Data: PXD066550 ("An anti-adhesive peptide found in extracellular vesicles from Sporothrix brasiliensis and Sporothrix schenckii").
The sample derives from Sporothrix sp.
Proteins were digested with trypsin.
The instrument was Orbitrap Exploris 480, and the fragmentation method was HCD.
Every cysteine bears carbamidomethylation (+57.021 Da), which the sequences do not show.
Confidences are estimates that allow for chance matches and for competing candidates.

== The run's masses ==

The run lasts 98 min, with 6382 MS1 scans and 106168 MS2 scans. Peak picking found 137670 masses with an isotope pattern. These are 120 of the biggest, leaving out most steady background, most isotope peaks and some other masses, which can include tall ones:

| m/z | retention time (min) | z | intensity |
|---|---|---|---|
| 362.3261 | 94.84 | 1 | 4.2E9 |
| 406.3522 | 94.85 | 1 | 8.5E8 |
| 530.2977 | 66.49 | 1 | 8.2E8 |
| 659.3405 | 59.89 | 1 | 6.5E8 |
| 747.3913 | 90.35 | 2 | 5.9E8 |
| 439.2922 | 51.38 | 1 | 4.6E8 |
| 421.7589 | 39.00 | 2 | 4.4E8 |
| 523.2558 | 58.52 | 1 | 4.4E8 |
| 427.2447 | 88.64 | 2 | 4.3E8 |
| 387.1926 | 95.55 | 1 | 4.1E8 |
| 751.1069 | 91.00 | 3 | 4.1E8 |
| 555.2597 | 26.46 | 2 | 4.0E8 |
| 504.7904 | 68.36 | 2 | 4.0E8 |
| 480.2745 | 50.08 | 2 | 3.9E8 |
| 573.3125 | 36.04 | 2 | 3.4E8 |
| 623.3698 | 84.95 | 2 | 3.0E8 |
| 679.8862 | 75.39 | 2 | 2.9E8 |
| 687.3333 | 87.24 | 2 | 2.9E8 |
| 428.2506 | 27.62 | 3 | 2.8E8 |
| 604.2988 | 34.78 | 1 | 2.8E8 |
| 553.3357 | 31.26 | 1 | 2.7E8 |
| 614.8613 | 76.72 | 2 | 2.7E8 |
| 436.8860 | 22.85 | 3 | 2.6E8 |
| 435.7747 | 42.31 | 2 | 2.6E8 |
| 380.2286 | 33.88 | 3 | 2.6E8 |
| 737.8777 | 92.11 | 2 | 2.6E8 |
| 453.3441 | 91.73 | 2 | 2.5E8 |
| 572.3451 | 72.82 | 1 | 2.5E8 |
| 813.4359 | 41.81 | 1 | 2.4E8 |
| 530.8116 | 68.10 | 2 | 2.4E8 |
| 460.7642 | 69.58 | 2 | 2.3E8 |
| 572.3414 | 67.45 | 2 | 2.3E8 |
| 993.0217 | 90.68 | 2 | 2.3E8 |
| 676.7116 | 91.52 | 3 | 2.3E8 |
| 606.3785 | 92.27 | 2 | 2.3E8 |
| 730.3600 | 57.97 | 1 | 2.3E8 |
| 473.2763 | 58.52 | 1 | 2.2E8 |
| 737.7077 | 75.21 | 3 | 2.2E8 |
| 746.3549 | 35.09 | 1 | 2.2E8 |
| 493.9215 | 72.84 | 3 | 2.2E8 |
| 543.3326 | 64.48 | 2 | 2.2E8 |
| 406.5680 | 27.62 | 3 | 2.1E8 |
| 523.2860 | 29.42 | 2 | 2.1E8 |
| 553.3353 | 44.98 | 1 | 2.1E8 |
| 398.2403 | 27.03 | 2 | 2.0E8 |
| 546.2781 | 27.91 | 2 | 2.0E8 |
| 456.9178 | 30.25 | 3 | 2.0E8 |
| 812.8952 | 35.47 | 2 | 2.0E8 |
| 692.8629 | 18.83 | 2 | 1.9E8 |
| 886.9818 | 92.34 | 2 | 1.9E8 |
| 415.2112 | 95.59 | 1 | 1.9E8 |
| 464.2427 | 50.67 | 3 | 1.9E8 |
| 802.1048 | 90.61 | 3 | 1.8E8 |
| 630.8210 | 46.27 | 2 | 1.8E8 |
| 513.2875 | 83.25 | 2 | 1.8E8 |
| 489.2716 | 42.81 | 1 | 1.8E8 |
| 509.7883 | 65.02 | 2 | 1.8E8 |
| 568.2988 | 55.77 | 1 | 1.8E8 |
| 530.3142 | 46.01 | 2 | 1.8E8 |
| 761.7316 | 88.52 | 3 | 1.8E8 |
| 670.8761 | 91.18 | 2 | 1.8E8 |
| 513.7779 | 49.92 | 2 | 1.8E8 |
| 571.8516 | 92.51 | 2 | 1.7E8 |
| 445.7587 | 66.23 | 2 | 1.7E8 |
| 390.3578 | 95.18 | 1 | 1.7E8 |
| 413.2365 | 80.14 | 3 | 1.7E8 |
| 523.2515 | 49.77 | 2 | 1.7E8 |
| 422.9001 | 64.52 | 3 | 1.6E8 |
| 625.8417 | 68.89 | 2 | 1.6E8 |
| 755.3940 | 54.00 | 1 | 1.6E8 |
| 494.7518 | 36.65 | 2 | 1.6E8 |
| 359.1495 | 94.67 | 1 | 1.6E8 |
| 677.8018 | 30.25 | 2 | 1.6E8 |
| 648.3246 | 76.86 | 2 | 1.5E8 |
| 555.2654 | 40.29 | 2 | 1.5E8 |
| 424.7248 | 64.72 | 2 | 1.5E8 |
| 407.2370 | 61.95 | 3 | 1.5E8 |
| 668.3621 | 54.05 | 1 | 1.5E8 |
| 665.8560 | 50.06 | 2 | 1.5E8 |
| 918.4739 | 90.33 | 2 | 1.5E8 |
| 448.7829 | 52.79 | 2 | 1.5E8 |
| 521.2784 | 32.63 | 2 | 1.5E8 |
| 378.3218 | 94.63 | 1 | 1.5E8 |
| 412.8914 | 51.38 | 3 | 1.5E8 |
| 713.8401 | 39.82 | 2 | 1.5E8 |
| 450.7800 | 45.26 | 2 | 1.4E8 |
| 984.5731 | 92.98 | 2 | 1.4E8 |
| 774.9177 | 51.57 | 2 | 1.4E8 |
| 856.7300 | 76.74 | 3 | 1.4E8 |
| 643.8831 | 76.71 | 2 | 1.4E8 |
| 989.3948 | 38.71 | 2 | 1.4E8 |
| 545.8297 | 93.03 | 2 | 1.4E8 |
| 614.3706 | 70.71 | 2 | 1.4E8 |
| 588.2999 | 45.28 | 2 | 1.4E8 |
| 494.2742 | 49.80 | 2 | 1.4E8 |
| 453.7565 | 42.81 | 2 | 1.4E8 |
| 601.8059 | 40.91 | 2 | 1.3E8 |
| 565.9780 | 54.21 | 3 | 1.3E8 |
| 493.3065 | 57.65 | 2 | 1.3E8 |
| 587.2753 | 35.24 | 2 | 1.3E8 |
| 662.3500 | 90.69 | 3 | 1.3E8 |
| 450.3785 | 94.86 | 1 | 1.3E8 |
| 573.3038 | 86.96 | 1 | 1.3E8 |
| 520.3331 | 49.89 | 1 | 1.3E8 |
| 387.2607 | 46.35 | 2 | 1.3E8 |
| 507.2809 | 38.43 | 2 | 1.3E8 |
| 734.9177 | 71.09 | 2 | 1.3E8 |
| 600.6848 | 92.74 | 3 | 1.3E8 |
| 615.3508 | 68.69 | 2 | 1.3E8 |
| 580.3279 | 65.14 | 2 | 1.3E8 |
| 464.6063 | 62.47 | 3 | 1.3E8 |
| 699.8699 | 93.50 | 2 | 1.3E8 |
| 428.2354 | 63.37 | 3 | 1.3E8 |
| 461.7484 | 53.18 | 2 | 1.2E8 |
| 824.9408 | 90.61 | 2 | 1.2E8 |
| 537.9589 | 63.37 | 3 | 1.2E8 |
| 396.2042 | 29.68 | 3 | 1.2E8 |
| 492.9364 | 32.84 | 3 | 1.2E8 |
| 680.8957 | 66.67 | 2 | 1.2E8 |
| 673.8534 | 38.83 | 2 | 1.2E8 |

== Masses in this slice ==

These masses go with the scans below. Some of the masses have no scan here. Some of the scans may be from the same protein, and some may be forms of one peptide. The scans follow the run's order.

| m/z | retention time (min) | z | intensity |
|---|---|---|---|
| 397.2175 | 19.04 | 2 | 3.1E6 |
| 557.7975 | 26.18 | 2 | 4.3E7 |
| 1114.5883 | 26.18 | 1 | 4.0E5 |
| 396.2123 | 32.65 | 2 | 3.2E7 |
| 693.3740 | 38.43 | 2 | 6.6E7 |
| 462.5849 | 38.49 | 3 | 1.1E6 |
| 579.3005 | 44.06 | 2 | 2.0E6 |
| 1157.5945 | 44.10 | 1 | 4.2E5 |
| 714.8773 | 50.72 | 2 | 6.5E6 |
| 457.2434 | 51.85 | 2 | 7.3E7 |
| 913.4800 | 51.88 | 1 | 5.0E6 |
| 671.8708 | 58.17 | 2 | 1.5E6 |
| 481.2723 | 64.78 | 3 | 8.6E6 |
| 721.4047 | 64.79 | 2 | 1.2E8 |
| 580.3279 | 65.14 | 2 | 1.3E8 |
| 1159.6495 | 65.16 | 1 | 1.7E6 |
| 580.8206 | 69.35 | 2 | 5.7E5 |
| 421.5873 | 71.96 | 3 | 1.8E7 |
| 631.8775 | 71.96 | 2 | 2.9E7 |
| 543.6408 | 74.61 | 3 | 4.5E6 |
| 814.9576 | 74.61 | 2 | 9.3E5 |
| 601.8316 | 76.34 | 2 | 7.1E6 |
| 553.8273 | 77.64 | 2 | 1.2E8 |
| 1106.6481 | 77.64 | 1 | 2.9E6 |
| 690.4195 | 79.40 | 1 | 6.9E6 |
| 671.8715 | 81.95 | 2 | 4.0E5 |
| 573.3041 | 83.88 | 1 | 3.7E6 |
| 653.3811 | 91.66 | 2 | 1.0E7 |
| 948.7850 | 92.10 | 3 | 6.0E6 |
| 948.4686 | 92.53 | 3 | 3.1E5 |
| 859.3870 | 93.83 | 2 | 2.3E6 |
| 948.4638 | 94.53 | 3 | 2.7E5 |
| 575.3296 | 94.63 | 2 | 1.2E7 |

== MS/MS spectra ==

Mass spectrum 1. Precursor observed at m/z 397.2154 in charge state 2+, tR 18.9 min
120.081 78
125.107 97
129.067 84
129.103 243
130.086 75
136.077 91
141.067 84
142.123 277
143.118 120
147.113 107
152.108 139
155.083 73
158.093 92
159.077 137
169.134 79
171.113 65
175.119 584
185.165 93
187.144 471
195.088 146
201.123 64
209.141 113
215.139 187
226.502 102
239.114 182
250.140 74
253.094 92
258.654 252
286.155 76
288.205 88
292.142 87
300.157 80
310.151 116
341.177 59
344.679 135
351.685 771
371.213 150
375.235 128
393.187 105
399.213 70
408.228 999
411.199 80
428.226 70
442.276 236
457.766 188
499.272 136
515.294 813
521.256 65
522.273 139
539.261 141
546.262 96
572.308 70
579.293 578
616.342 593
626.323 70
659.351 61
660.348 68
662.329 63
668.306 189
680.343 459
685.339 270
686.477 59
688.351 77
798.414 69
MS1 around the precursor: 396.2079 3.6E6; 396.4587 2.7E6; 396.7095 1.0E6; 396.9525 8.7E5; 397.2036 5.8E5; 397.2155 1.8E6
Proposed peptides:
1. LTGM[+15.9949]SLR (99%)
From: Glyceraldehyde-3-phosphate dehydrogenase (SEUCBS140593_008336, A0ABP0CLC3, Sporothrix eucalyptigena)
Ions assigned: 158.093 y1-NH3 | 175.119 y1 | 187.144 a2 | 215.139 b2 | 288.205 y2 | 375.235 y3 | 515.294 y5-CH4SO | 522.273 y4 | 579.293 y5 | 616.342 y6-CH4SO | 662.329 y6-H2O | 680.343 y6

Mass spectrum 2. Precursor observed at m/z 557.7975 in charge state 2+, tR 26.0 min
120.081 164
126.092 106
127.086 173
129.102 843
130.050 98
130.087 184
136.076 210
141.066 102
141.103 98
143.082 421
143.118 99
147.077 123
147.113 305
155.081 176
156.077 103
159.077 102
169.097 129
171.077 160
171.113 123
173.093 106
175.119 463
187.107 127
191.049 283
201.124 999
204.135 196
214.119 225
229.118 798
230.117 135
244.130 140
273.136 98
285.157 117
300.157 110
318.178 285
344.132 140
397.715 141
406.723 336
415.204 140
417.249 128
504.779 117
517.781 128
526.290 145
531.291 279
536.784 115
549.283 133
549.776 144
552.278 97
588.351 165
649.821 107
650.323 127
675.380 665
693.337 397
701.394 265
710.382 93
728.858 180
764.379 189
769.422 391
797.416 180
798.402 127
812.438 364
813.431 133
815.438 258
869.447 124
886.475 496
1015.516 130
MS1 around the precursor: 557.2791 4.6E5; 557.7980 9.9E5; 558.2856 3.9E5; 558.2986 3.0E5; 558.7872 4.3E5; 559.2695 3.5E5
Proposed peptides:
1. VEANGLNVNGK (99%)
From: Glyceraldehyde-3-phosphate dehydrogenase (SEUCBS140593_008336, A0ABP0CLC3, Sporothrix eucalyptigena)
Ions assigned: 129.102 y1-H2O | 130.087 y1-NH3 | 147.113 y1 | 187.107 y2-NH3 | 201.124 a2 | 204.135 y2 | 229.118 b2 | 285.157 internal-NGL | 300.157 b3 | 318.178 y3 | 417.249 y4 | 531.291 y5 | 549.283 prec-NH3 2+ | 701.394 y7 | 769.422 a8 | 797.416 b8 | 815.438 y8 | 869.447 y9-NH3 | 886.475 y9 | 1015.516 y10

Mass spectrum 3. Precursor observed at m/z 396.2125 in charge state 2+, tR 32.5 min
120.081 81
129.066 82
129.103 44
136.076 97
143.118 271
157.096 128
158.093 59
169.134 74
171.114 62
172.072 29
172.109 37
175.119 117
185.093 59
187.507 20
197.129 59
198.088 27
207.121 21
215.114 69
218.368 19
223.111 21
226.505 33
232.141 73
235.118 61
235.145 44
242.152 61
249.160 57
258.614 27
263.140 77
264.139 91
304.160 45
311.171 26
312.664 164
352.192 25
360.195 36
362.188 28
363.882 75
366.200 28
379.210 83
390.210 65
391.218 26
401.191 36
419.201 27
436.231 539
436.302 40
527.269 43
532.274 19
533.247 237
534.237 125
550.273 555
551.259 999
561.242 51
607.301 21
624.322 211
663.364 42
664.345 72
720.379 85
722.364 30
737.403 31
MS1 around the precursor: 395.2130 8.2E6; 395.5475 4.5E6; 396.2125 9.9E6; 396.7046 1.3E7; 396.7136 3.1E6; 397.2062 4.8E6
Proposed peptides:
1. AGINGFGR (99%)
From: Glyceraldehyde-3-phosphate dehydrogenase (SEUCBS140593_008336, A0ABP0CLC3, Sporothrix eucalyptigena)
Ions assigned: 120.081 immonium F | 129.066 b2 | 158.093 y1-NH3 | 175.119 y1 | 215.114 y2-NH3 | 232.141 y2 | 242.152 b3 | 379.210 y3 | 419.201 y4-NH3 | 436.231 y4 | 533.247 y5-NH3 | 550.273 y5 | 663.364 y6 | 720.379 y7

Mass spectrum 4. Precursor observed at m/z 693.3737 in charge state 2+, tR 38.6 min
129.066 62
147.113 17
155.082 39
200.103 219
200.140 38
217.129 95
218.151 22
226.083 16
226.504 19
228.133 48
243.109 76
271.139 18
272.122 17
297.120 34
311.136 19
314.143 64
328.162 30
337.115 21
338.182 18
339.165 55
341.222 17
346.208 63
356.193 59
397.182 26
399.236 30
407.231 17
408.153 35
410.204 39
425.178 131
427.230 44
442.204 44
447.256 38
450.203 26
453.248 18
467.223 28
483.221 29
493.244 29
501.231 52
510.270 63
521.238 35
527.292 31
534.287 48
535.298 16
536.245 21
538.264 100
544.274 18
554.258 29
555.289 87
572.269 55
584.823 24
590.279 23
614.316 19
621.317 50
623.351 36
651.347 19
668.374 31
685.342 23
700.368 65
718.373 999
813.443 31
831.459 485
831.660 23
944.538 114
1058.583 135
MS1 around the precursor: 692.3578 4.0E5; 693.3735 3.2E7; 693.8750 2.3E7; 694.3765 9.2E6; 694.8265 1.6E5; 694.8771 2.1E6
Proposed peptides:
1. GAAQNIIPSSTGAAK (99%)
From: Glyceraldehyde-3-phosphate dehydrogenase (SEUCBS140593_008336, A0ABP0CLC3, Sporothrix eucalyptigena)
Ions assigned: 129.066 b2 | 147.113 y1 | 200.103 b3 | 200.140 y2-H2O | 218.151 y2 | 228.133 internal-NI | 243.109 internal-QN | 271.139 internal-AAQ | 272.122 internal-PSS | 311.136 b4-NH3 | 328.162 b4 | 346.208 y4 | 356.193 internal-QNI | 407.231 y9-H2O 2+ | 425.178 b5-NH3 | 427.230 internal-AQNI | 442.204 b5 | 447.256 y5 | 501.231 internal-PSSTGA | 527.292 a6 | 534.287 y6 | 538.264 b6-NH3 | 555.289 b6 | 584.823 y12-H2O 2+ | 621.317 y7 | 651.347 b7-NH3 | 668.374 b7 | 700.368 y8-H2O | 718.373 y8 | 813.443 y9-H2O | 831.459 y9 | 944.538 y10 | 1058.583 y11

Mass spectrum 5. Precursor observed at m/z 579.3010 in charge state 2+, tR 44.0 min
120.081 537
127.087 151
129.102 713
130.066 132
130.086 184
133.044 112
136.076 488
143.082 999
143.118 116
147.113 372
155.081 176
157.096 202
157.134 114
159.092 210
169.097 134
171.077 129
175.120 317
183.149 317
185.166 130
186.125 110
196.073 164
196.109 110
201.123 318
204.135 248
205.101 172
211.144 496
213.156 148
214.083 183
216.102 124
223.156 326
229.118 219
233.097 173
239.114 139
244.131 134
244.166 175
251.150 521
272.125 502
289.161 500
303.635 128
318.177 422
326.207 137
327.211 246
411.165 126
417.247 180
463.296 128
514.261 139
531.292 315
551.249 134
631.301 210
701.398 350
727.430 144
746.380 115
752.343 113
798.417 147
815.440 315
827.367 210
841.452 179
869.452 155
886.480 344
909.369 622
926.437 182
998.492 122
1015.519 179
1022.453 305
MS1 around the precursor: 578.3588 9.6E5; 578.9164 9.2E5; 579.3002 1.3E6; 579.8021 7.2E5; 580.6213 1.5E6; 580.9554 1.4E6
Compared with scan 2, this peptide measures about 43.01 Da heavier. The peaks in common include that scan's y2, y3, y4, y5, y7, y8, y9 and y10. Moved by the same mass: scan 2's b2 to 272.125.
Proposed peptides:
1. [+43.0058]-VEANGLNVNGK (90%)
From: Glyceraldehyde-3-phosphate dehydrogenase (SEUCBS140593_008336, A0ABP0CLC3, Sporothrix eucalyptigena)
Ions assigned: 129.102 y1-H2O | 130.086 y1-NH3 | 143.082 b1 | 147.113 y1 | 186.125 y2-H2O | 204.135 y2 | 244.131 a2 | 272.125 b2 | 318.177 y3 | 417.247 y4 | 514.261 y5-NH3 | 531.292 y5 | 701.398 y7 | 798.417 y8-NH3 | 815.440 y8 | 869.452 y9-NH3 | 886.480 y9 | 998.492 y10-NH3 | 1015.519 y10

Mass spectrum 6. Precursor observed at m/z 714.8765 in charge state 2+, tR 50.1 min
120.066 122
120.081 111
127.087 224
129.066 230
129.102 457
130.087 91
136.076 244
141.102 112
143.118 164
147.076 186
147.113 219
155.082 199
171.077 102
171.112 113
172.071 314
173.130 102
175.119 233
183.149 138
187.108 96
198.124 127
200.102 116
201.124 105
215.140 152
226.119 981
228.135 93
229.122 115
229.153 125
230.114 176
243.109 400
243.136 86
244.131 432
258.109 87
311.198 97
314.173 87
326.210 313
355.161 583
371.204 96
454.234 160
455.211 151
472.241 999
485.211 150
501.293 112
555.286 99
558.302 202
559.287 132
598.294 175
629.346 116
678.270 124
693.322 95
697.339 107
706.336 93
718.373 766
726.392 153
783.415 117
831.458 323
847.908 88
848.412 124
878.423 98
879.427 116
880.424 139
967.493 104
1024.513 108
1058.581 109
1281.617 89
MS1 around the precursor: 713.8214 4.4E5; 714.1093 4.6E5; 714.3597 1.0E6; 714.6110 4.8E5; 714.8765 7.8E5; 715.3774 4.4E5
Against scan 4, this peptide measures about 43.01 Da heavier. Shared peaks include scan 4's y1, y8, y9 and y11. Shifted by that mass: that scan's b2 to 172.071, b3 to 243.109, b5 to 485.211, b6 to 598.294.
Proposed peptides:
1. [+43.0058]-GAAQNIIPSSTGAAK (90%)
From: Glyceraldehyde-3-phosphate dehydrogenase (SEUCBS140593_008336, A0ABP0CLC3, Sporothrix eucalyptigena)
Ions assigned: 129.102 y1-H2O | 130.087 y1-NH3 | 147.113 y1 | 172.071 b2 | 200.102 internal-GAA | 201.124 y2-NH3 | 230.114 internal-TGA | 243.109 b3 | 485.211 b5 | 598.294 b6 | 629.346 y13 2+ | 718.373 y8 | 831.458 y9 | 1058.581 y11

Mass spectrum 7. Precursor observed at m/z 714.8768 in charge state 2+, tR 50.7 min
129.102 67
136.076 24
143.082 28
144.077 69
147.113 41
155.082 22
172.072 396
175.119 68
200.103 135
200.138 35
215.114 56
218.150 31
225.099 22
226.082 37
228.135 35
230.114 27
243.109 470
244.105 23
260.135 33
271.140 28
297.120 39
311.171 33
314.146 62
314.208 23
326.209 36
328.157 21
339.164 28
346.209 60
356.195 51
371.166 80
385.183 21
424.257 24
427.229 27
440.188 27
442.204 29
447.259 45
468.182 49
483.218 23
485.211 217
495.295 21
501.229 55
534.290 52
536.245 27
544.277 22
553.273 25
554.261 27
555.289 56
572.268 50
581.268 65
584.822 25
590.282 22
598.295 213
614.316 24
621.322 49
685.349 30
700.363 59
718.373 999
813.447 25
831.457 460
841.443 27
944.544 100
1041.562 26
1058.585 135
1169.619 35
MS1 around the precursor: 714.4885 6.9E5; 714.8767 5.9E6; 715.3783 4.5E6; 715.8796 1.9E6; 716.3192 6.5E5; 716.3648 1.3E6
Same precursor as scan 6. The peaks in common include that scan's b2, b3, b5, b6, y1, y8, y9 and y11.
Proposed peptides:
1. [+43.0058]-GAAQNIIPSSTGAAK (85%)
From: Glyceraldehyde-3-phosphate dehydrogenase (SEUCBS140593_008336, A0ABP0CLC3, Sporothrix eucalyptigena)
Ions assigned: 129.102 y1-H2O | 143.082 internal-AA | 144.077 a2 | 147.113 y1 | 172.072 b2 | 200.103 internal-AQ | 200.138 y2-H2O | 215.114 a3 | 218.150 y2 | 225.099 b3-H2O | 228.135 internal-NI | 230.114 internal-TGA | 243.109 b3 | 271.140 internal-AAQ | 314.146 internal-AQN | 346.209 y4 | 356.195 internal-QNI | 371.166 b4 | 385.183 internal-AAQN | 427.229 internal-AQNI | 447.259 y5 | 468.182 b5-NH3 | 485.211 b5 | 501.229 internal-PSSTGA | 534.290 y6 | 581.268 b6-NH3 | 584.822 y12-H2O 2+ | 598.295 b6 | 621.322 y7 | 700.363 y8-H2O | 718.373 y8 | 813.447 y9-H2O | 831.457 y9 | 944.544 y10 | 1041.562 y11-NH3 | 1058.585 y11 | 1169.619 y12-NH3

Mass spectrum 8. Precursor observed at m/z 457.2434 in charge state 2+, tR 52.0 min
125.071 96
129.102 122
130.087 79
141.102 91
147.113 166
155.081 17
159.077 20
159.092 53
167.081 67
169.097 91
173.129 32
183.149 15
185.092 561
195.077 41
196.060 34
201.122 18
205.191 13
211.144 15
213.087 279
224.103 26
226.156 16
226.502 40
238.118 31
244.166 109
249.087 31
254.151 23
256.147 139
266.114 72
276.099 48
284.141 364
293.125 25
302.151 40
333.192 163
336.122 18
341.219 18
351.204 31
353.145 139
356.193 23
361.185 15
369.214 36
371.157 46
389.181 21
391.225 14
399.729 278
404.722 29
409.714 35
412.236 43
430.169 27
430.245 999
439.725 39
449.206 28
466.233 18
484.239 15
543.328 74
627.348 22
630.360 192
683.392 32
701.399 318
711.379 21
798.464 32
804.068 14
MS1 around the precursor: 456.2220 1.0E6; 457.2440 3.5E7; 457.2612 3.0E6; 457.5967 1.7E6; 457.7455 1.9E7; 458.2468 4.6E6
Proposed peptides:
1. DPSAIPWK (85%)
2. DPASIPWK (15%)
The order of two neighbouring residues is in doubt.
From: Glyceraldehyde-3-phosphate dehydrogenase (SEUCBS140593_008336, A0ABP0CLC3, Sporothrix eucalyptigena)
Ions assigned for the first candidate: 129.102 y1-H2O | 130.087 y1-NH3 | 147.113 y1 | 159.077 internal-SA | 159.092 immonium W | 183.149 internal-IP-CO | 185.092 a2 | 195.077 b2-H2O | 211.144 internal-IP | 213.087 b2 | 256.147 internal-PW-CO | 284.141 internal-PW | 333.192 y2 | 351.204 y6 2+ | 353.145 b4-H2O | 369.214 internal-PSAI | 371.157 b4 | 399.729 y7 2+ | 412.236 y3-H2O | 430.245 y3 | 466.233 b5-H2O | 484.239 b5 | 543.328 y4 | 683.392 y6-H2O | 701.399 y6

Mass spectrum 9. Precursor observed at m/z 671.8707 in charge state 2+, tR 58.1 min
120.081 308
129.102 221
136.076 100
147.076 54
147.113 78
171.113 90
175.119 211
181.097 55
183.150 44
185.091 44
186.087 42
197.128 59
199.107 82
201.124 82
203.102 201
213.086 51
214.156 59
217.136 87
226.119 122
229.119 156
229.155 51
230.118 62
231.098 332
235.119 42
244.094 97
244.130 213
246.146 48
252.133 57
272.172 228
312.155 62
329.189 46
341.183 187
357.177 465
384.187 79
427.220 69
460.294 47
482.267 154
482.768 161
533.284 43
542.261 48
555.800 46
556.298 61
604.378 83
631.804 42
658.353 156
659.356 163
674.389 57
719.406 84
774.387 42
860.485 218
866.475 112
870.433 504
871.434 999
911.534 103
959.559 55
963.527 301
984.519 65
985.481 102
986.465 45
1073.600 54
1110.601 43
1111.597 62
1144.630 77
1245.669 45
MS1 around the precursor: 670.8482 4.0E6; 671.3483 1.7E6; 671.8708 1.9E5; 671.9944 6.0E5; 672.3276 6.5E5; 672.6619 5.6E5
Proposed peptides:
1. PTANVSVVDLTAR (90%)
From: Glyceraldehyde-3-phosphate dehydrogenase (SEUCBS140593_008336, A0ABP0CLC3, Sporothrix eucalyptigena)
Ions assigned: 171.113 a2 | 175.119 y1 | 181.097 b2-H2O | 199.107 b2 | 252.133 b3-H2O | 329.189 y3-H2O | 384.187 b4 | 460.294 y4 | 674.389 y6 | 860.485 y8 | 959.559 y9 | 1073.600 y10 | 1144.630 y11 | 1245.669 y12

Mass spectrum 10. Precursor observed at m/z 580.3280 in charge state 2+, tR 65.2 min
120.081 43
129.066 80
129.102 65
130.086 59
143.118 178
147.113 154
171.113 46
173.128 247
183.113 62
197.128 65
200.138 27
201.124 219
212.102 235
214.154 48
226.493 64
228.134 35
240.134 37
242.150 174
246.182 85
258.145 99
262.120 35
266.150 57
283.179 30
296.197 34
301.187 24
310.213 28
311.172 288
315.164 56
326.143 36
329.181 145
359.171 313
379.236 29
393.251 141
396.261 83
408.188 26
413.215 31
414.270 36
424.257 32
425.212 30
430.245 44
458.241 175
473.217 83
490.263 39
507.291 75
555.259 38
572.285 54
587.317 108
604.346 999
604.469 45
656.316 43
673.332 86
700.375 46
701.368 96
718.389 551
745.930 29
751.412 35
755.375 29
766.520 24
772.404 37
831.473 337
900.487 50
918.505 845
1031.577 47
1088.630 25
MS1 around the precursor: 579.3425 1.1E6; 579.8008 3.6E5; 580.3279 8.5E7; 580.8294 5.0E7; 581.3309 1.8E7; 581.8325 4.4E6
Proposed peptides:
1. AGISLNPNFVK (99%)
From: Glyceraldehyde-3-phosphate dehydrogenase (SEUCBS140593_008336, A0ABP0CLC3, Sporothrix eucalyptigena)
Ions assigned: 120.081 immonium F | 129.066 b2 | 129.102 y1-H2O | 130.086 y1-NH3 | 143.118 internal-GI-CO | 147.113 y1 | 171.113 internal-GI | 173.128 internal-IS-CO | 183.113 internal-IS-H2O | 200.138 internal-LN-CO | 201.124 internal-IS | 212.102 internal-NP | 214.154 a3 | 228.134 internal-LN | 240.134 internal-GIS-H2O | 242.150 b3 | 246.182 y2 | 258.145 internal-GIS | 262.120 internal-NF | 301.187 a4 | 311.172 b4-H2O | 315.164 internal-SLN | 326.143 internal-NPN | 329.181 b4 | 359.171 internal-PNF | 393.251 y3 | 424.257 b5-H2O | 458.241 internal-PNFV | 473.217 internal-NPNF | 490.263 y4-NH3 | 507.291 y4 | 587.317 y5-NH3 | 604.346 y5 | 701.368 y6-NH3 | 718.389 y6 | 831.473 y7 | 900.487 y8-H2O | 918.505 y8

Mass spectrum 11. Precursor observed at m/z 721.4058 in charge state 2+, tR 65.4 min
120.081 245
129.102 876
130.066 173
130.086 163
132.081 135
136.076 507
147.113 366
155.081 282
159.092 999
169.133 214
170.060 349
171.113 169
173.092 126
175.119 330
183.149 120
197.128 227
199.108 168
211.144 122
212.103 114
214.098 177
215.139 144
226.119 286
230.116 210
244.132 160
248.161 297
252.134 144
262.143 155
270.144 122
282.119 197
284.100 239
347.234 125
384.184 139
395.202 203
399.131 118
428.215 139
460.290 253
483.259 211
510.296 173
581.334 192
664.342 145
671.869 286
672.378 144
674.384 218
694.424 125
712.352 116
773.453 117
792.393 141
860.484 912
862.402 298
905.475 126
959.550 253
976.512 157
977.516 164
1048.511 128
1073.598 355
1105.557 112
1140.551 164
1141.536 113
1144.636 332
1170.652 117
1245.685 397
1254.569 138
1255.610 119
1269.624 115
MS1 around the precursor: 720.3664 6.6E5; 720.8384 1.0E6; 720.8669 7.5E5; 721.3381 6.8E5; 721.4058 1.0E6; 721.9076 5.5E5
Compared with scan 9, the neutral mass is about 99.07 Da heavier. The peaks in common include that scan's y1, y4, y6, y8, y9, y10, y11 and y12. Moved by the same mass: that scan's b4 to 483.259 (b5 here).
Proposed peptides:
1. VPTANVSVVDLTAR (99%)
From: Glyceraldehyde-3-phosphate dehydrogenase (SEUCBS140593_008336, A0ABP0CLC3, Sporothrix eucalyptigena)
Ions assigned: 169.133 a2 | 175.119 y1 | 197.128 b2 | 252.134 internal-PTA-H2O | 270.144 internal-PTA | 460.290 y4 | 483.259 b5 | 671.869 y13 2+ | 674.384 y6 | 773.453 y7 | 860.484 y8 | 959.550 y9 | 1073.598 y10 | 1144.636 y11 | 1245.685 y12

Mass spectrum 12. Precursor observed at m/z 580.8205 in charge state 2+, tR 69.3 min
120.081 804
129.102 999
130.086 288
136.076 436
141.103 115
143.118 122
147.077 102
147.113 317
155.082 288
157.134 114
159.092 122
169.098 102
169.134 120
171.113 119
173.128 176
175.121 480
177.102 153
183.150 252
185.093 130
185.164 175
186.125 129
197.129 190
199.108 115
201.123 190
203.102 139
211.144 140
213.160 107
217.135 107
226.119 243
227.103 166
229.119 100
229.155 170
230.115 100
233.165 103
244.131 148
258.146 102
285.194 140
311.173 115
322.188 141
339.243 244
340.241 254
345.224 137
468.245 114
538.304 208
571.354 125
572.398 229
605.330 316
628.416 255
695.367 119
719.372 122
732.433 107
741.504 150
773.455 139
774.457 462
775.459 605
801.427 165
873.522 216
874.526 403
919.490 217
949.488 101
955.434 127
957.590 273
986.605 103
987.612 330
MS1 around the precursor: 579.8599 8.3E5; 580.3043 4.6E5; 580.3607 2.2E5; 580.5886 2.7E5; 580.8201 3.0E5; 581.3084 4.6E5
Against scan 10, this peptide measures about 0.99 Da heavier. Shared peaks include scan 10's y1. Moved by the same mass: scan 10's y5 to 605.330, y6 to 719.372, y8 to 919.490.
Proposed peptides:
1. AGISLNPN[+0.9840]FVK (75%)
From: Glyceraldehyde-3-phosphate dehydrogenase (SEUCBS140593_008336, A0ABP0CLC3, Sporothrix eucalyptigena), if the peptide is right
Ions assigned: 120.081 immonium F | 129.102 y1-H2O | 130.086 y1-NH3 | 147.113 y1 | 229.155 y2-NH3 | 311.173 b4-H2O | 538.304 b6-H2O | 605.330 y5 | 719.372 y6 | 919.490 y8

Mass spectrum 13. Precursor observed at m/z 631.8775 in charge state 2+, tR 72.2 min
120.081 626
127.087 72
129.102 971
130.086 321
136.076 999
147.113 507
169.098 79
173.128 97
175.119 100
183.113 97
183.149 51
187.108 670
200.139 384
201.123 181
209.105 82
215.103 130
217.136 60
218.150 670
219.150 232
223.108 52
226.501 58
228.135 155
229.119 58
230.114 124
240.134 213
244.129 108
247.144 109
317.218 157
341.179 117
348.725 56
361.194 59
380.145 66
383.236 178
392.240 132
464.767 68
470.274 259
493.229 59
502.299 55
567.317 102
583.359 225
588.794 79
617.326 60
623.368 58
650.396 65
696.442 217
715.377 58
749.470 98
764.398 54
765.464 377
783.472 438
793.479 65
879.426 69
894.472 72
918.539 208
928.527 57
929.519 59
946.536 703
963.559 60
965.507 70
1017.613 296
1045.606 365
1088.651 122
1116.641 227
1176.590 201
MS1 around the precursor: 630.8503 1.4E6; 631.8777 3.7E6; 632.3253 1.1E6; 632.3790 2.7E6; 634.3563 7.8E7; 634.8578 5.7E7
Proposed peptides:
1. RVVDLISYVAK (99%)
From: Glyceraldehyde-3-phosphate dehydrogenase (SEUCBS140593_008336, A0ABP0CLC3, Sporothrix eucalyptigena)
Ions assigned: 129.102 y1-H2O | 130.086 y1-NH3 | 136.076 immonium Y | 147.113 y1 | 187.108 internal-VD-CO | 200.139 y2-H2O | 201.123 y2-NH3 | 215.103 internal-VD | 218.150 y2 | 229.119 internal-DL | 317.218 y3 | 348.725 b6 2+ | 383.236 b7-H2O 2+ | 392.240 b7 2+ | 464.767 b8-H2O 2+ | 470.274 b4 | 567.317 y5 | 583.359 b5 | 623.368 prec-NH3 2+ | 696.442 b6 | 765.464 b7-H2O | 783.472 b7 | 793.479 y7 | 918.539 a8 | 928.527 b8-H2O | 946.536 b8 | 1017.613 a9 | 1045.606 b9 | 1088.651 a10 | 1116.641 b10

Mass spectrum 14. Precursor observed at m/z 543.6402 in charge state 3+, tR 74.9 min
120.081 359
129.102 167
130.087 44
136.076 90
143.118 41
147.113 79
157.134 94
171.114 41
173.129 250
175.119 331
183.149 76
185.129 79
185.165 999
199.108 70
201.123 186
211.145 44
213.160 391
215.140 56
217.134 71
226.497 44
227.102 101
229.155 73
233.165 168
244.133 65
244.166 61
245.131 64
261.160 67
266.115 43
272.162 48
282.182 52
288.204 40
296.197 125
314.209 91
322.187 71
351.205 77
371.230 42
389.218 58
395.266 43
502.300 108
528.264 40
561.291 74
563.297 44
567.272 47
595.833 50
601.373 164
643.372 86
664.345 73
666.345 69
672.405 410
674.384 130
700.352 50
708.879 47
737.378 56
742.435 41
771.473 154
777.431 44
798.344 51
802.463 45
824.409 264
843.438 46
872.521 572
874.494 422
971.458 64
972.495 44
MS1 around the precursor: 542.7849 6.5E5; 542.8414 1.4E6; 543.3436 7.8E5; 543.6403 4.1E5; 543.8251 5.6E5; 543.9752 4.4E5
Proposed peptides:
1. VIPELN[+0.9840]GKLTGMSLR (95%)
From: Glyceraldehyde-3-phosphate dehydrogenase (SEUCBS140593_008336, A0ABP0CLC3, Sporothrix eucalyptigena)
Ions assigned: 175.119 y1 | 185.165 a2 | 213.160 b2 | 245.131 y4-NH3 2+ | 272.162 internal-LTG | 288.204 y2 | 389.218 y7 2+ | 563.297 y5 | 595.833 y11 2+ | 664.345 y6 | 708.879 y13 2+ | 777.431 y7

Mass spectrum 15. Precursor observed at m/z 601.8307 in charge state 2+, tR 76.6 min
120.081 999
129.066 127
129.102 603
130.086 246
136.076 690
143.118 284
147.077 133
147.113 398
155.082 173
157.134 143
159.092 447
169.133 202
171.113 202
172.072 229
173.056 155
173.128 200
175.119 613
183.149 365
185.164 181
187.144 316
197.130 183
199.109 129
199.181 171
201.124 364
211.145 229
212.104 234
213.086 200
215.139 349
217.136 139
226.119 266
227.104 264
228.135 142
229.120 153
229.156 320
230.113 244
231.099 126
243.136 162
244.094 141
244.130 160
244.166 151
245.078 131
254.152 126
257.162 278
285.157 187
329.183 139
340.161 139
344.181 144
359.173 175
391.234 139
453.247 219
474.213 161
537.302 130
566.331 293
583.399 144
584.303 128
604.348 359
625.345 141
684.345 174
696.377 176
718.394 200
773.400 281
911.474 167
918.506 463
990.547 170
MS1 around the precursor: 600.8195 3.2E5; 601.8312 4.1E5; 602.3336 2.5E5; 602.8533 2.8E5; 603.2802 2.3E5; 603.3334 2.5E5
Against scan 10, the neutral mass is about 43.01 Da heavier. Recurring here: scan 10's y1, y5, y6 and y8. Moved by the same mass: scan 10's b2 to 172.072, b3 to 285.157.
Proposed peptides:
1. [+43.0058]-AGISLNPNFVK (80%)
From: Glyceraldehyde-3-phosphate dehydrogenase (SEUCBS140593_008336, A0ABP0CLC3, Sporothrix eucalyptigena), if the peptide is right
Ions assigned: 120.081 immonium F | 129.102 y1-H2O | 130.086 y1-NH3 | 147.113 y1 | 172.072 b2 | 229.156 y2-NH3 | 257.162 a3 | 285.157 b3 | 359.173 internal-PNF | 604.348 y5 | 696.377 b7 | 718.394 y6 | 918.506 y8

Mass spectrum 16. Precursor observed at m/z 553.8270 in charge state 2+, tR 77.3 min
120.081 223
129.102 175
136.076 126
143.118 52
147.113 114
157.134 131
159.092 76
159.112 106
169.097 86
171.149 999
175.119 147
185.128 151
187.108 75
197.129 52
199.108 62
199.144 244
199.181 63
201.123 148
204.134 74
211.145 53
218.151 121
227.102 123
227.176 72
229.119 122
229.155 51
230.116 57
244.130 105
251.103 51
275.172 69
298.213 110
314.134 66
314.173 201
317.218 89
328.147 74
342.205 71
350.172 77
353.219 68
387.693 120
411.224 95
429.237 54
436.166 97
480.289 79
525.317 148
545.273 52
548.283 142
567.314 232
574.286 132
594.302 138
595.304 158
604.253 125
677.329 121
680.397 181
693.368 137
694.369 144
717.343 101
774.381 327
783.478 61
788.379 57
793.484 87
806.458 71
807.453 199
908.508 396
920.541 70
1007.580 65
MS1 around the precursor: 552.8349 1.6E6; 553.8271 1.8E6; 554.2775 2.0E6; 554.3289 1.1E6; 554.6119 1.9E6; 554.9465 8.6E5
Against scan 13, this peptide measures about 156.10 Da lighter. Recurring here: scan 13's y1, y2, y3, y5 and y7. Moved by the same mass: that scan's b4 to 314.173 (b3 here).
Proposed peptides:
1. VVDLISYVAK (99%)
From: Glyceraldehyde-3-phosphate dehydrogenase (SEUCBS140593_008336, A0ABP0CLC3, Sporothrix eucalyptigena)
Ions assigned: 129.102 y1-H2O | 136.076 immonium Y | 147.113 y1 | 171.149 a2 | 199.144 b2 | 201.123 y2-NH3 | 218.151 y2 | 314.173 b3 | 317.218 y3 | 342.205 internal-DLI | 350.172 internal-SYV | 429.237 internal-DLIS | 480.289 y4 | 567.314 y5 | 680.397 y6 | 793.484 y7 | 908.508 y8 | 1007.580 y9

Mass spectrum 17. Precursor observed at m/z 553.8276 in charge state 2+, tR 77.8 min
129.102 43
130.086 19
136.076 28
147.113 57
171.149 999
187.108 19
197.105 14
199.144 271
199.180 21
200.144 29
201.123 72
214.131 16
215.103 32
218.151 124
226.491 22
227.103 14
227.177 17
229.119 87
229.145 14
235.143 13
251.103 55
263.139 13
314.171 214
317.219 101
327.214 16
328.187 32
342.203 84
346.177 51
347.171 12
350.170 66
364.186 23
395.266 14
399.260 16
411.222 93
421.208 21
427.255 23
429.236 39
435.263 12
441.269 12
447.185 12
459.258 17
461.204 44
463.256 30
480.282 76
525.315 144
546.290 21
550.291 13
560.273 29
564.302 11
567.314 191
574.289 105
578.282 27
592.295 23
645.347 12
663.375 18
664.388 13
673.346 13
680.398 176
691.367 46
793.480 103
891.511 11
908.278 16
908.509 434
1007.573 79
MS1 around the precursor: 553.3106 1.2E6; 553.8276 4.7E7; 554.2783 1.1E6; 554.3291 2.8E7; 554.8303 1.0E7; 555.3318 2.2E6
Same precursor as scan 16. Shared peaks include that scan's y2, y3, y4, y5, y6, y7, y8 and y9.
Proposed peptides:
1. VVDLISYVAK (99%)
From: Glyceraldehyde-3-phosphate dehydrogenase (SEUCBS140593_008336, A0ABP0CLC3, Sporothrix eucalyptigena)
Ions assigned: 129.102 y1-H2O | 130.086 y1-NH3 | 136.076 immonium Y | 147.113 y1 | 171.149 a2 | 187.108 internal-VD-CO | 199.144 b2 | 199.180 internal-LI-CO | 201.123 y2-NH3 | 215.103 internal-VD | 218.151 y2 | 227.177 internal-LI | 229.119 internal-DL | 235.143 internal-YV-CO | 251.103 internal-SY | 263.139 internal-YV | 314.171 b3 | 317.219 y3 | 328.187 internal-VDL | 342.203 internal-DLI | 346.177 internal-ISY-H2O | 350.170 internal-SYV | 364.186 internal-ISY | 399.260 a4 | 421.208 internal-SYVA | 427.255 b4 | 429.236 internal-DLIS | 441.269 internal-VDLI | 463.256 y4-NH3 | 480.282 y4 | 550.291 y5-NH3 | 567.314 y5 | 663.375 y6-NH3 | 680.398 y6 | 793.480 y7 | 908.509 y8 | 1007.573 y9

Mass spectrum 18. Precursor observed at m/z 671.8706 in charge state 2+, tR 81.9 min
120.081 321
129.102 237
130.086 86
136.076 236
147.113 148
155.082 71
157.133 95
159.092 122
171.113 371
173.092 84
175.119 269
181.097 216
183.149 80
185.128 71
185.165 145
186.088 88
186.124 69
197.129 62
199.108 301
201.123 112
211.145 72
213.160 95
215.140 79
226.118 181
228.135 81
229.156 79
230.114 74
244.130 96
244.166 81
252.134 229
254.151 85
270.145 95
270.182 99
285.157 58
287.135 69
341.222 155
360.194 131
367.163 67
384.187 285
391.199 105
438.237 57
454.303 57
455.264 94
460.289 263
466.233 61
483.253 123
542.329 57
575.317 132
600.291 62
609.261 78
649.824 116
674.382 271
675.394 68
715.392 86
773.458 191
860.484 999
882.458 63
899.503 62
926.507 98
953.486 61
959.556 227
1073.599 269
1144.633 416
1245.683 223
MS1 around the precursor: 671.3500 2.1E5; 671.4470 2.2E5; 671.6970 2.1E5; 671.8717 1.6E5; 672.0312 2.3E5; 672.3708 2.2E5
Same precursor as scan 9, but 24 min later. The peaks in common include that scan's y1, y4, y6, y8, y9, y10, y11 and y12.
Proposed peptides:
1. PTANVSVVDLTAR (99%)
From: Glyceraldehyde-3-phosphate dehydrogenase (SEUCBS140593_008336, A0ABP0CLC3, Sporothrix eucalyptigena)
Ions assigned: 155.082 internal-TA-H2O | 171.113 a2 | 173.092 internal-TA | 175.119 y1 | 181.097 b2-H2O | 186.088 internal-AN | 197.129 internal-LT-H2O | 199.108 b2 | 215.140 internal-LT | 252.134 b3-H2O | 270.145 b3 | 285.157 internal-ANV | 287.135 internal-TAN | 367.163 b4-NH3 | 384.187 b4 | 455.264 a5 | 460.289 y4 | 466.233 b5-NH3 | 483.253 b5 | 575.317 y5 | 674.382 y6 | 773.458 y7 | 860.484 y8 | 959.556 y9 | 1073.599 y10 | 1144.633 y11 | 1245.683 y12

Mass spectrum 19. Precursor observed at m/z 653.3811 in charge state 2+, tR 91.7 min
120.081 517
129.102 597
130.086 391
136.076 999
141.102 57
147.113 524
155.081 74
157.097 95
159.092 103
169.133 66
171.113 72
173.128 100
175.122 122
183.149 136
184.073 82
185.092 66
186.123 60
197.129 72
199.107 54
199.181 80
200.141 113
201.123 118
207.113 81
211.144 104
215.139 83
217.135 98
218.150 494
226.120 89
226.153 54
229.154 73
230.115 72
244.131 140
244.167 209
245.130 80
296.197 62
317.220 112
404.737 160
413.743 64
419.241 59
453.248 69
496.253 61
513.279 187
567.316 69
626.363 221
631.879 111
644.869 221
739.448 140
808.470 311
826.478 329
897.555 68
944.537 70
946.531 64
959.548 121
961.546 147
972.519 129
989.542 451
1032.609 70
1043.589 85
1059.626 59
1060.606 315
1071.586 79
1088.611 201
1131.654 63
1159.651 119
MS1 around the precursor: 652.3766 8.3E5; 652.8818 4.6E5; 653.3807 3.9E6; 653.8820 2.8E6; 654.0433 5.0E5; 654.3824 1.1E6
Compared with scan 13, the neutral mass is about 43.01 Da heavier. Shared peaks include that scan's y1, y2, y3 and y5. Moved by the same mass, divided by the ion's charge: scan 13's b4 to 513.279, b5 to 626.363, b6 to 739.448, b7 to 826.478, b7 2+ to 413.743.
Proposed peptides:
1. [+43.0058]-RVVDLISYVAK (70%)
From: Glyceraldehyde-3-phosphate dehydrogenase (SEUCBS140593_008336, A0ABP0CLC3, Sporothrix eucalyptigena), if the peptide is right
Ions assigned: 129.102 y1-H2O | 130.086 y1-NH3 | 136.076 immonium Y | 147.113 y1 | 171.113 internal-VA | 200.141 y2-H2O | 201.123 y2-NH3 | 218.150 y2 | 317.220 y3 | 404.737 b7-H2O 2+ | 413.743 b7 2+ | 496.253 b4-NH3 | 513.279 b4 | 567.316 y5 | 626.363 b5 | 644.869 prec-NH3 2+ | 739.448 b6 | 808.470 b7-H2O | 826.478 b7 | 961.546 a8 | 972.519 b8-NH3 | 989.542 b8 | 1071.586 b9-NH3 | 1088.611 b9 | 1131.654 a10 | 1159.651 b10

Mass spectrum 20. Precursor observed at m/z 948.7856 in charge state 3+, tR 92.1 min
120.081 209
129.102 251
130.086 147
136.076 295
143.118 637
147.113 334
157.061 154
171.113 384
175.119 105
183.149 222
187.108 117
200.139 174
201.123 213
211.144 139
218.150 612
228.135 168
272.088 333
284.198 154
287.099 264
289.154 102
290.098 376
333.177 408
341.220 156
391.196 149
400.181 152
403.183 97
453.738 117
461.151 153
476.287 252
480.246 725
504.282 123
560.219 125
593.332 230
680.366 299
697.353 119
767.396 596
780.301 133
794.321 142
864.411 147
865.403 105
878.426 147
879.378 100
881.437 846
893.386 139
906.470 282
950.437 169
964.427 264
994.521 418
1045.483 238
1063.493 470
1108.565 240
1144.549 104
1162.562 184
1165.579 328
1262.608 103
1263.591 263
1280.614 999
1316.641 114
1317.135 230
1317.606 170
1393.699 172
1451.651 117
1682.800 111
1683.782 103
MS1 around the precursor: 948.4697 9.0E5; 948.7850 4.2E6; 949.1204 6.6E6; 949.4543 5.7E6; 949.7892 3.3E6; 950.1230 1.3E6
Proposed peptides:
1. GILGYTEDDVVSSDLN[+0.9840]GNLNSSIFDAK (99%)
From: a variant or close relative of Glyceraldehyde-3-phosphate dehydrogenase (SEUCBS140593_008336, A0ABP0CLC3, Sporothrix eucalyptigena)
Ions assigned: 120.081 immonium F | 129.102 y1-H2O | 130.086 y1-NH3 | 136.076 immonium Y | 143.118 a2 | 147.113 y1 | 171.113 b2 | 187.108 internal-VS | 200.139 y2-H2O | 201.123 y2-NH3 | 218.150 y2 | 228.135 internal-NL | 272.088 internal-SSD-H2O | 284.198 b3 | 287.099 internal-N[+0.9840]GN | 290.098 internal-SSD | 333.177 y3 | 341.220 b4 | 400.181 internal-LN[+0.9840]GN | 403.183 internal-SSDL | 461.151 internal-TEDD | 476.287 a5 | 480.246 y4 | 504.282 b5 | 593.332 y5 | 680.366 y6 | 697.353 y13 2+ | 767.396 y7 | 864.411 y8-NH3 | 881.437 y8 | 964.427 b9 | 994.521 y9 | 1045.483 b10-H2O | 1063.493 b10 | 1108.565 y10 | 1144.549 b11-H2O | 1162.562 b11 | 1165.579 y11 | 1262.608 y12-H2O | 1263.591 y12-NH3 | 1280.614 y12 | 1393.699 y13 | 1451.651 b14 | 1682.800 y16

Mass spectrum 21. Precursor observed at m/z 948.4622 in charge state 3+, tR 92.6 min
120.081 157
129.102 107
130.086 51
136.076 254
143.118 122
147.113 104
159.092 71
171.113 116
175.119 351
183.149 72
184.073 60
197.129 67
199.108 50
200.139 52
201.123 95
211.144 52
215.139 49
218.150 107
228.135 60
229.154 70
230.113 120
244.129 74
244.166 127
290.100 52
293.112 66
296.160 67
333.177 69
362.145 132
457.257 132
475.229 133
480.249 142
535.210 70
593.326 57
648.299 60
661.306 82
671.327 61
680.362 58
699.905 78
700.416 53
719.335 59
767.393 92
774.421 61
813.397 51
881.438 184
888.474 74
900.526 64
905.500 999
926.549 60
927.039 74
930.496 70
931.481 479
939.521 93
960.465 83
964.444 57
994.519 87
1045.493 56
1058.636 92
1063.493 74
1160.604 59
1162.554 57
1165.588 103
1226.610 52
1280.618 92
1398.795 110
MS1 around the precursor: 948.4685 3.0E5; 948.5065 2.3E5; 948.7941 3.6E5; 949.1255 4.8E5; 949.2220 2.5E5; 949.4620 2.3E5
Compared with scan 20, the neutral mass is about 0.97 Da lighter. Shared peaks include scan 20's y3, y4, y5, y6, y7, y8, y9 and y11.
Proposed peptides:
1. GILGYTEDDVVSSDLNGNLNSSIFDAK (99%)
From: a variant or close relative of Glyceraldehyde-3-phosphate dehydrogenase (SEUCBS140593_008336, A0ABP0CLC3, Sporothrix eucalyptigena)
Ions assigned: 120.081 immonium F | 129.102 y1-H2O | 130.086 y1-NH3 | 136.076 immonium Y | 143.118 a2 | 147.113 y1 | 171.113 b2 | 200.139 y2-H2O | 201.123 y2-NH3 | 218.150 y2 | 290.100 internal-SSD | 333.177 y3 | 480.249 y4 | 593.326 y5 | 680.362 y6 | 767.393 y7 | 881.438 y8 | 994.519 y9 | 1045.493 b10-H2O | 1063.493 b10 | 1162.554 b11 | 1165.588 y11

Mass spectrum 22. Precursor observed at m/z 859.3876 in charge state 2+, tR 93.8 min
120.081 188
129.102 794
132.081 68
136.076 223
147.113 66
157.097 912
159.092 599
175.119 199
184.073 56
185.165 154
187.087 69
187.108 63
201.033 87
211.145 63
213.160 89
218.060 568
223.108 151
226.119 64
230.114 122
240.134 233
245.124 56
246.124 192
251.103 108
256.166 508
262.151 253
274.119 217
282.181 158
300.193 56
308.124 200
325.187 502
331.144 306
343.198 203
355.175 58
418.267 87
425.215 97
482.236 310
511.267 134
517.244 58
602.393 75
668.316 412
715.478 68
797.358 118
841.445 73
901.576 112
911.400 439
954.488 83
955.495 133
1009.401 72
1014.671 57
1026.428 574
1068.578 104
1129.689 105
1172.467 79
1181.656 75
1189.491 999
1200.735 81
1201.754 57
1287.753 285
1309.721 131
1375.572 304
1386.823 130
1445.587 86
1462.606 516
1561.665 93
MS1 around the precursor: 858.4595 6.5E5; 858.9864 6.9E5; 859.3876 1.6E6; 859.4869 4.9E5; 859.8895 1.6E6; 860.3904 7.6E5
Proposed peptides:
1. [+43.0058]-LVSWYDNEWGYSR (90%)
From: Glyceraldehyde-3-phosphate dehydrogenase (SEUCBS140593_008336, A0ABP0CLC3, Sporothrix eucalyptigena)
Ions assigned: 129.102 a1 | 136.076 immonium Y | 157.097 b1 | 159.092 immonium W | 175.119 y1 | 187.108 internal-VS | 223.108 internal-YS-CO | 245.124 y2-NH3 | 246.124 internal-SW-CO | 251.103 internal-YS | 256.166 b2 | 262.151 y2 | 274.119 internal-SW | 308.124 internal-GYS | 325.187 b3-H2O | 343.198 b3 | 425.215 y3 | 482.236 y4 | 511.267 b4-H2O | 668.316 y5 | 797.358 y6 | 911.400 y7 | 1009.401 y8-NH3 | 1026.428 y8 | 1172.467 y9-NH3 | 1189.491 y9 | 1375.572 y10 | 1445.587 y11-NH3 | 1462.606 y11 | 1561.665 y12

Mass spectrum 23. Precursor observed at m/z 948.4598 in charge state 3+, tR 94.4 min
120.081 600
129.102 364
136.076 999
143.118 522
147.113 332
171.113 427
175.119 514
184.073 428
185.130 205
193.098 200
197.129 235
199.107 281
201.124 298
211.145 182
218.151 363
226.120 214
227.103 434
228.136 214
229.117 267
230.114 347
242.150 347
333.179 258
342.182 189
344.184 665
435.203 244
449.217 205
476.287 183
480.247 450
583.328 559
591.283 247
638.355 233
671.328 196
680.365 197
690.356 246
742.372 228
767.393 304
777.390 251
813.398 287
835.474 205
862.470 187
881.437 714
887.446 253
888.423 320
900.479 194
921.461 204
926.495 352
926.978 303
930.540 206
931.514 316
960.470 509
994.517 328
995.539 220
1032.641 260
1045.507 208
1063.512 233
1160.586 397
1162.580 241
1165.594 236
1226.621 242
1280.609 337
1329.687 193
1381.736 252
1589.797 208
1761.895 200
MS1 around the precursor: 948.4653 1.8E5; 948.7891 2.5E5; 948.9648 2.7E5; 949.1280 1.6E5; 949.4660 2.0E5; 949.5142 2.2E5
Same precursor as scan 21, but 2 min later. Recurring here: that scan's y2, y3, y4, y6, y7, y8, y9 and y11.
Proposed peptides:
1. GILGYTEDDVVSSDLNGNLNSSIFDAK (99%)
From: a variant or close relative of Glyceraldehyde-3-phosphate dehydrogenase (SEUCBS140593_008336, A0ABP0CLC3, Sporothrix eucalyptigena)
Ions assigned: 120.081 immonium F | 129.102 y1-H2O | 136.076 immonium Y | 143.118 a2 | 147.113 y1 | 171.113 b2 | 201.124 y2-NH3 | 218.151 y2 | 333.179 y3 | 480.247 y4 | 680.365 y6 | 767.393 y7 | 881.437 y8 | 994.517 y9 | 1063.512 b10 | 1162.580 b11 | 1165.594 y11 | 1280.609 y24 2+

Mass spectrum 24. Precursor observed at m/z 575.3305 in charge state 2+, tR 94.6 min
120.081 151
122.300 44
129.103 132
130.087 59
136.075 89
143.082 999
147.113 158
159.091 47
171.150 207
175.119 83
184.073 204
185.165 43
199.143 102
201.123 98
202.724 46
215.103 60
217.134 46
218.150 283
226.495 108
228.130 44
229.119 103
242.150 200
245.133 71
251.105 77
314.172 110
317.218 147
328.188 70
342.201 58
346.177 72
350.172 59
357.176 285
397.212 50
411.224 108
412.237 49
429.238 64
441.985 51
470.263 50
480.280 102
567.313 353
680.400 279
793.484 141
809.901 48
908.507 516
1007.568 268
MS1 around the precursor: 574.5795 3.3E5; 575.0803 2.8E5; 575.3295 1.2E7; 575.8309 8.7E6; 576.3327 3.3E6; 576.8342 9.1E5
Relative to scan 17, the neutral mass is about 43.01 Da heavier. Recurring here: that scan's y2, y3, y4, y5, y6, y7, y8 and y9. Shifted by that mass: that scan's b2 to 242.150, b3 to 357.176, b4 to 470.263.
Proposed peptides:
1. [+43.0058]-VVDLISYVAK (85%)
From: Glyceraldehyde-3-phosphate dehydrogenase (SEUCBS140593_008336, A0ABP0CLC3, Sporothrix eucalyptigena)
Ions assigned: 129.103 y1-H2O | 130.087 y1-NH3 | 136.075 immonium Y | 143.082 b1 | 147.113 y1 | 201.123 y2-NH3 | 215.103 internal-VD | 218.150 y2 | 229.119 internal-DL | 242.150 b2 | 251.105 internal-SY | 317.218 y3 | 328.188 internal-VDL | 342.201 internal-DLI | 350.172 internal-SYV | 357.176 b3 | 470.263 b4 | 480.280 y4 | 567.313 y5 | 680.400 y6 | 793.484 y7 | 908.507 y8 | 1007.568 y9

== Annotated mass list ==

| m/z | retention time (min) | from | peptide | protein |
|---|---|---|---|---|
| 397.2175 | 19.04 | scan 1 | LTGM[+15.9949]SLR | Glyceraldehyde-3-phosphate dehydrogenase (A0ABP0CLC3) |
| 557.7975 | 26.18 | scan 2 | VEANGLNVNGK | Glyceraldehyde-3-phosphate dehydrogenase (A0ABP0CLC3) |
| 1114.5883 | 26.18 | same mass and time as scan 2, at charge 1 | VEANGLNVNGK | Glyceraldehyde-3-phosphate dehydrogenase (A0ABP0CLC3) |
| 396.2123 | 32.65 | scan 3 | AGINGFGR | Glyceraldehyde-3-phosphate dehydrogenase (A0ABP0CLC3) |
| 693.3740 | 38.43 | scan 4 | GAAQNIIPSSTGAAK | Glyceraldehyde-3-phosphate dehydrogenase (A0ABP0CLC3) |
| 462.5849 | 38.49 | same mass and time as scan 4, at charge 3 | GAAQNIIPSSTGAAK | Glyceraldehyde-3-phosphate dehydrogenase (A0ABP0CLC3) |
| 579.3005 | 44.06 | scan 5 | [+43.0058]-VEANGLNVNGK | Glyceraldehyde-3-phosphate dehydrogenase (A0ABP0CLC3) |
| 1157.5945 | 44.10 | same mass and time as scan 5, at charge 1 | [+43.0058]-VEANGLNVNGK | Glyceraldehyde-3-phosphate dehydrogenase (A0ABP0CLC3) |
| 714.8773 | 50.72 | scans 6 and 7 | [+43.0058]-GAAQNIIPSSTGAAK | Glyceraldehyde-3-phosphate dehydrogenase (A0ABP0CLC3) |
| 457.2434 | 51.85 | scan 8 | DPSAIPWK | Glyceraldehyde-3-phosphate dehydrogenase (A0ABP0CLC3) |
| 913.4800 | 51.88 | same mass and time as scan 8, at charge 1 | DPSAIPWK | Glyceraldehyde-3-phosphate dehydrogenase (A0ABP0CLC3) |
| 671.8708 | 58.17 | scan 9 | PTANVSVVDLTAR | Glyceraldehyde-3-phosphate dehydrogenase (A0ABP0CLC3) |
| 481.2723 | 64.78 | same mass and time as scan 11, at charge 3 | VPTANVSVVDLTAR | Glyceraldehyde-3-phosphate dehydrogenase (A0ABP0CLC3) |
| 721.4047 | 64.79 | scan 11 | VPTANVSVVDLTAR | Glyceraldehyde-3-phosphate dehydrogenase (A0ABP0CLC3) |
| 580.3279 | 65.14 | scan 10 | AGISLNPNFVK | Glyceraldehyde-3-phosphate dehydrogenase (A0ABP0CLC3) |
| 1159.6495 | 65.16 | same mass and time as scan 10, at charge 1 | AGISLNPNFVK | Glyceraldehyde-3-phosphate dehydrogenase (A0ABP0CLC3) |
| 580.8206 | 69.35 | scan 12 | AGISLNPN[+0.9840]FVK (uncertain) | Glyceraldehyde-3-phosphate dehydrogenase (A0ABP0CLC3), if the peptide is right |
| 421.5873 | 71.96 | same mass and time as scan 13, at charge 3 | RVVDLISYVAK | Glyceraldehyde-3-phosphate dehydrogenase (A0ABP0CLC3) |
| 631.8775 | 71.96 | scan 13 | RVVDLISYVAK | Glyceraldehyde-3-phosphate dehydrogenase (A0ABP0CLC3) |
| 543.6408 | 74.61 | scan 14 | VIPELN[+0.9840]GKLTGMSLR | Glyceraldehyde-3-phosphate dehydrogenase (A0ABP0CLC3) |
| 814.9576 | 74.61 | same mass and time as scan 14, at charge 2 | VIPELN[+0.9840]GKLTGMSLR | Glyceraldehyde-3-phosphate dehydrogenase (A0ABP0CLC3) |
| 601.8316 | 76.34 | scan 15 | [+43.0058]-AGISLNPNFVK (uncertain) | Glyceraldehyde-3-phosphate dehydrogenase (A0ABP0CLC3), if the peptide is right |
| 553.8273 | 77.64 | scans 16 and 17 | VVDLISYVAK | Glyceraldehyde-3-phosphate dehydrogenase (A0ABP0CLC3) |
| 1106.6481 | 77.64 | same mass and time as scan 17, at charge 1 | VVDLISYVAK | Glyceraldehyde-3-phosphate dehydrogenase (A0ABP0CLC3) |
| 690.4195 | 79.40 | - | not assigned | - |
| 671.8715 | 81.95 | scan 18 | PTANVSVVDLTAR | Glyceraldehyde-3-phosphate dehydrogenase (A0ABP0CLC3) |
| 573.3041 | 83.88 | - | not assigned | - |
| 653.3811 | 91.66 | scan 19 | [+43.0058]-RVVDLISYVAK (uncertain) | Glyceraldehyde-3-phosphate dehydrogenase (A0ABP0CLC3), if the peptide is right |
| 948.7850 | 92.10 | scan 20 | GILGYTEDDVVSSDLN[+0.9840]GNLNSSIFDAK | a variant or close relative of Glyceraldehyde-3-phosphate dehydrogenase (A0ABP0CLC3) |
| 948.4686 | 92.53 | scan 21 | GILGYTEDDVVSSDLNGNLNSSIFDAK | a variant or close relative of Glyceraldehyde-3-phosphate dehydrogenase (A0ABP0CLC3) |
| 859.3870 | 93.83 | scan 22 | [+43.0058]-LVSWYDNEWGYSR | Glyceraldehyde-3-phosphate dehydrogenase (A0ABP0CLC3) |
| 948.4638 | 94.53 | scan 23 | GILGYTEDDVVSSDLNGNLNSSIFDAK | a variant or close relative of Glyceraldehyde-3-phosphate dehydrogenase (A0ABP0CLC3) |
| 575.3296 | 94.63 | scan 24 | [+43.0058]-VVDLISYVAK | Glyceraldehyde-3-phosphate dehydrogenase (A0ABP0CLC3) |

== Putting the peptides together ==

- Scans 1, 2, 3, 4, 5, 6, 7, 8, 9, 10, 11, 13, 14, 16, 17, 18, 20, 21, 22, 23 and 24: 13 peptides of Glyceraldehyde-3-phosphate dehydrogenase (SEUCBS140593_008336, A0ABP0CLC3, Sporothrix eucalyptigena) or of its close relatives. Scans 12, 15 and 19 may belong here too.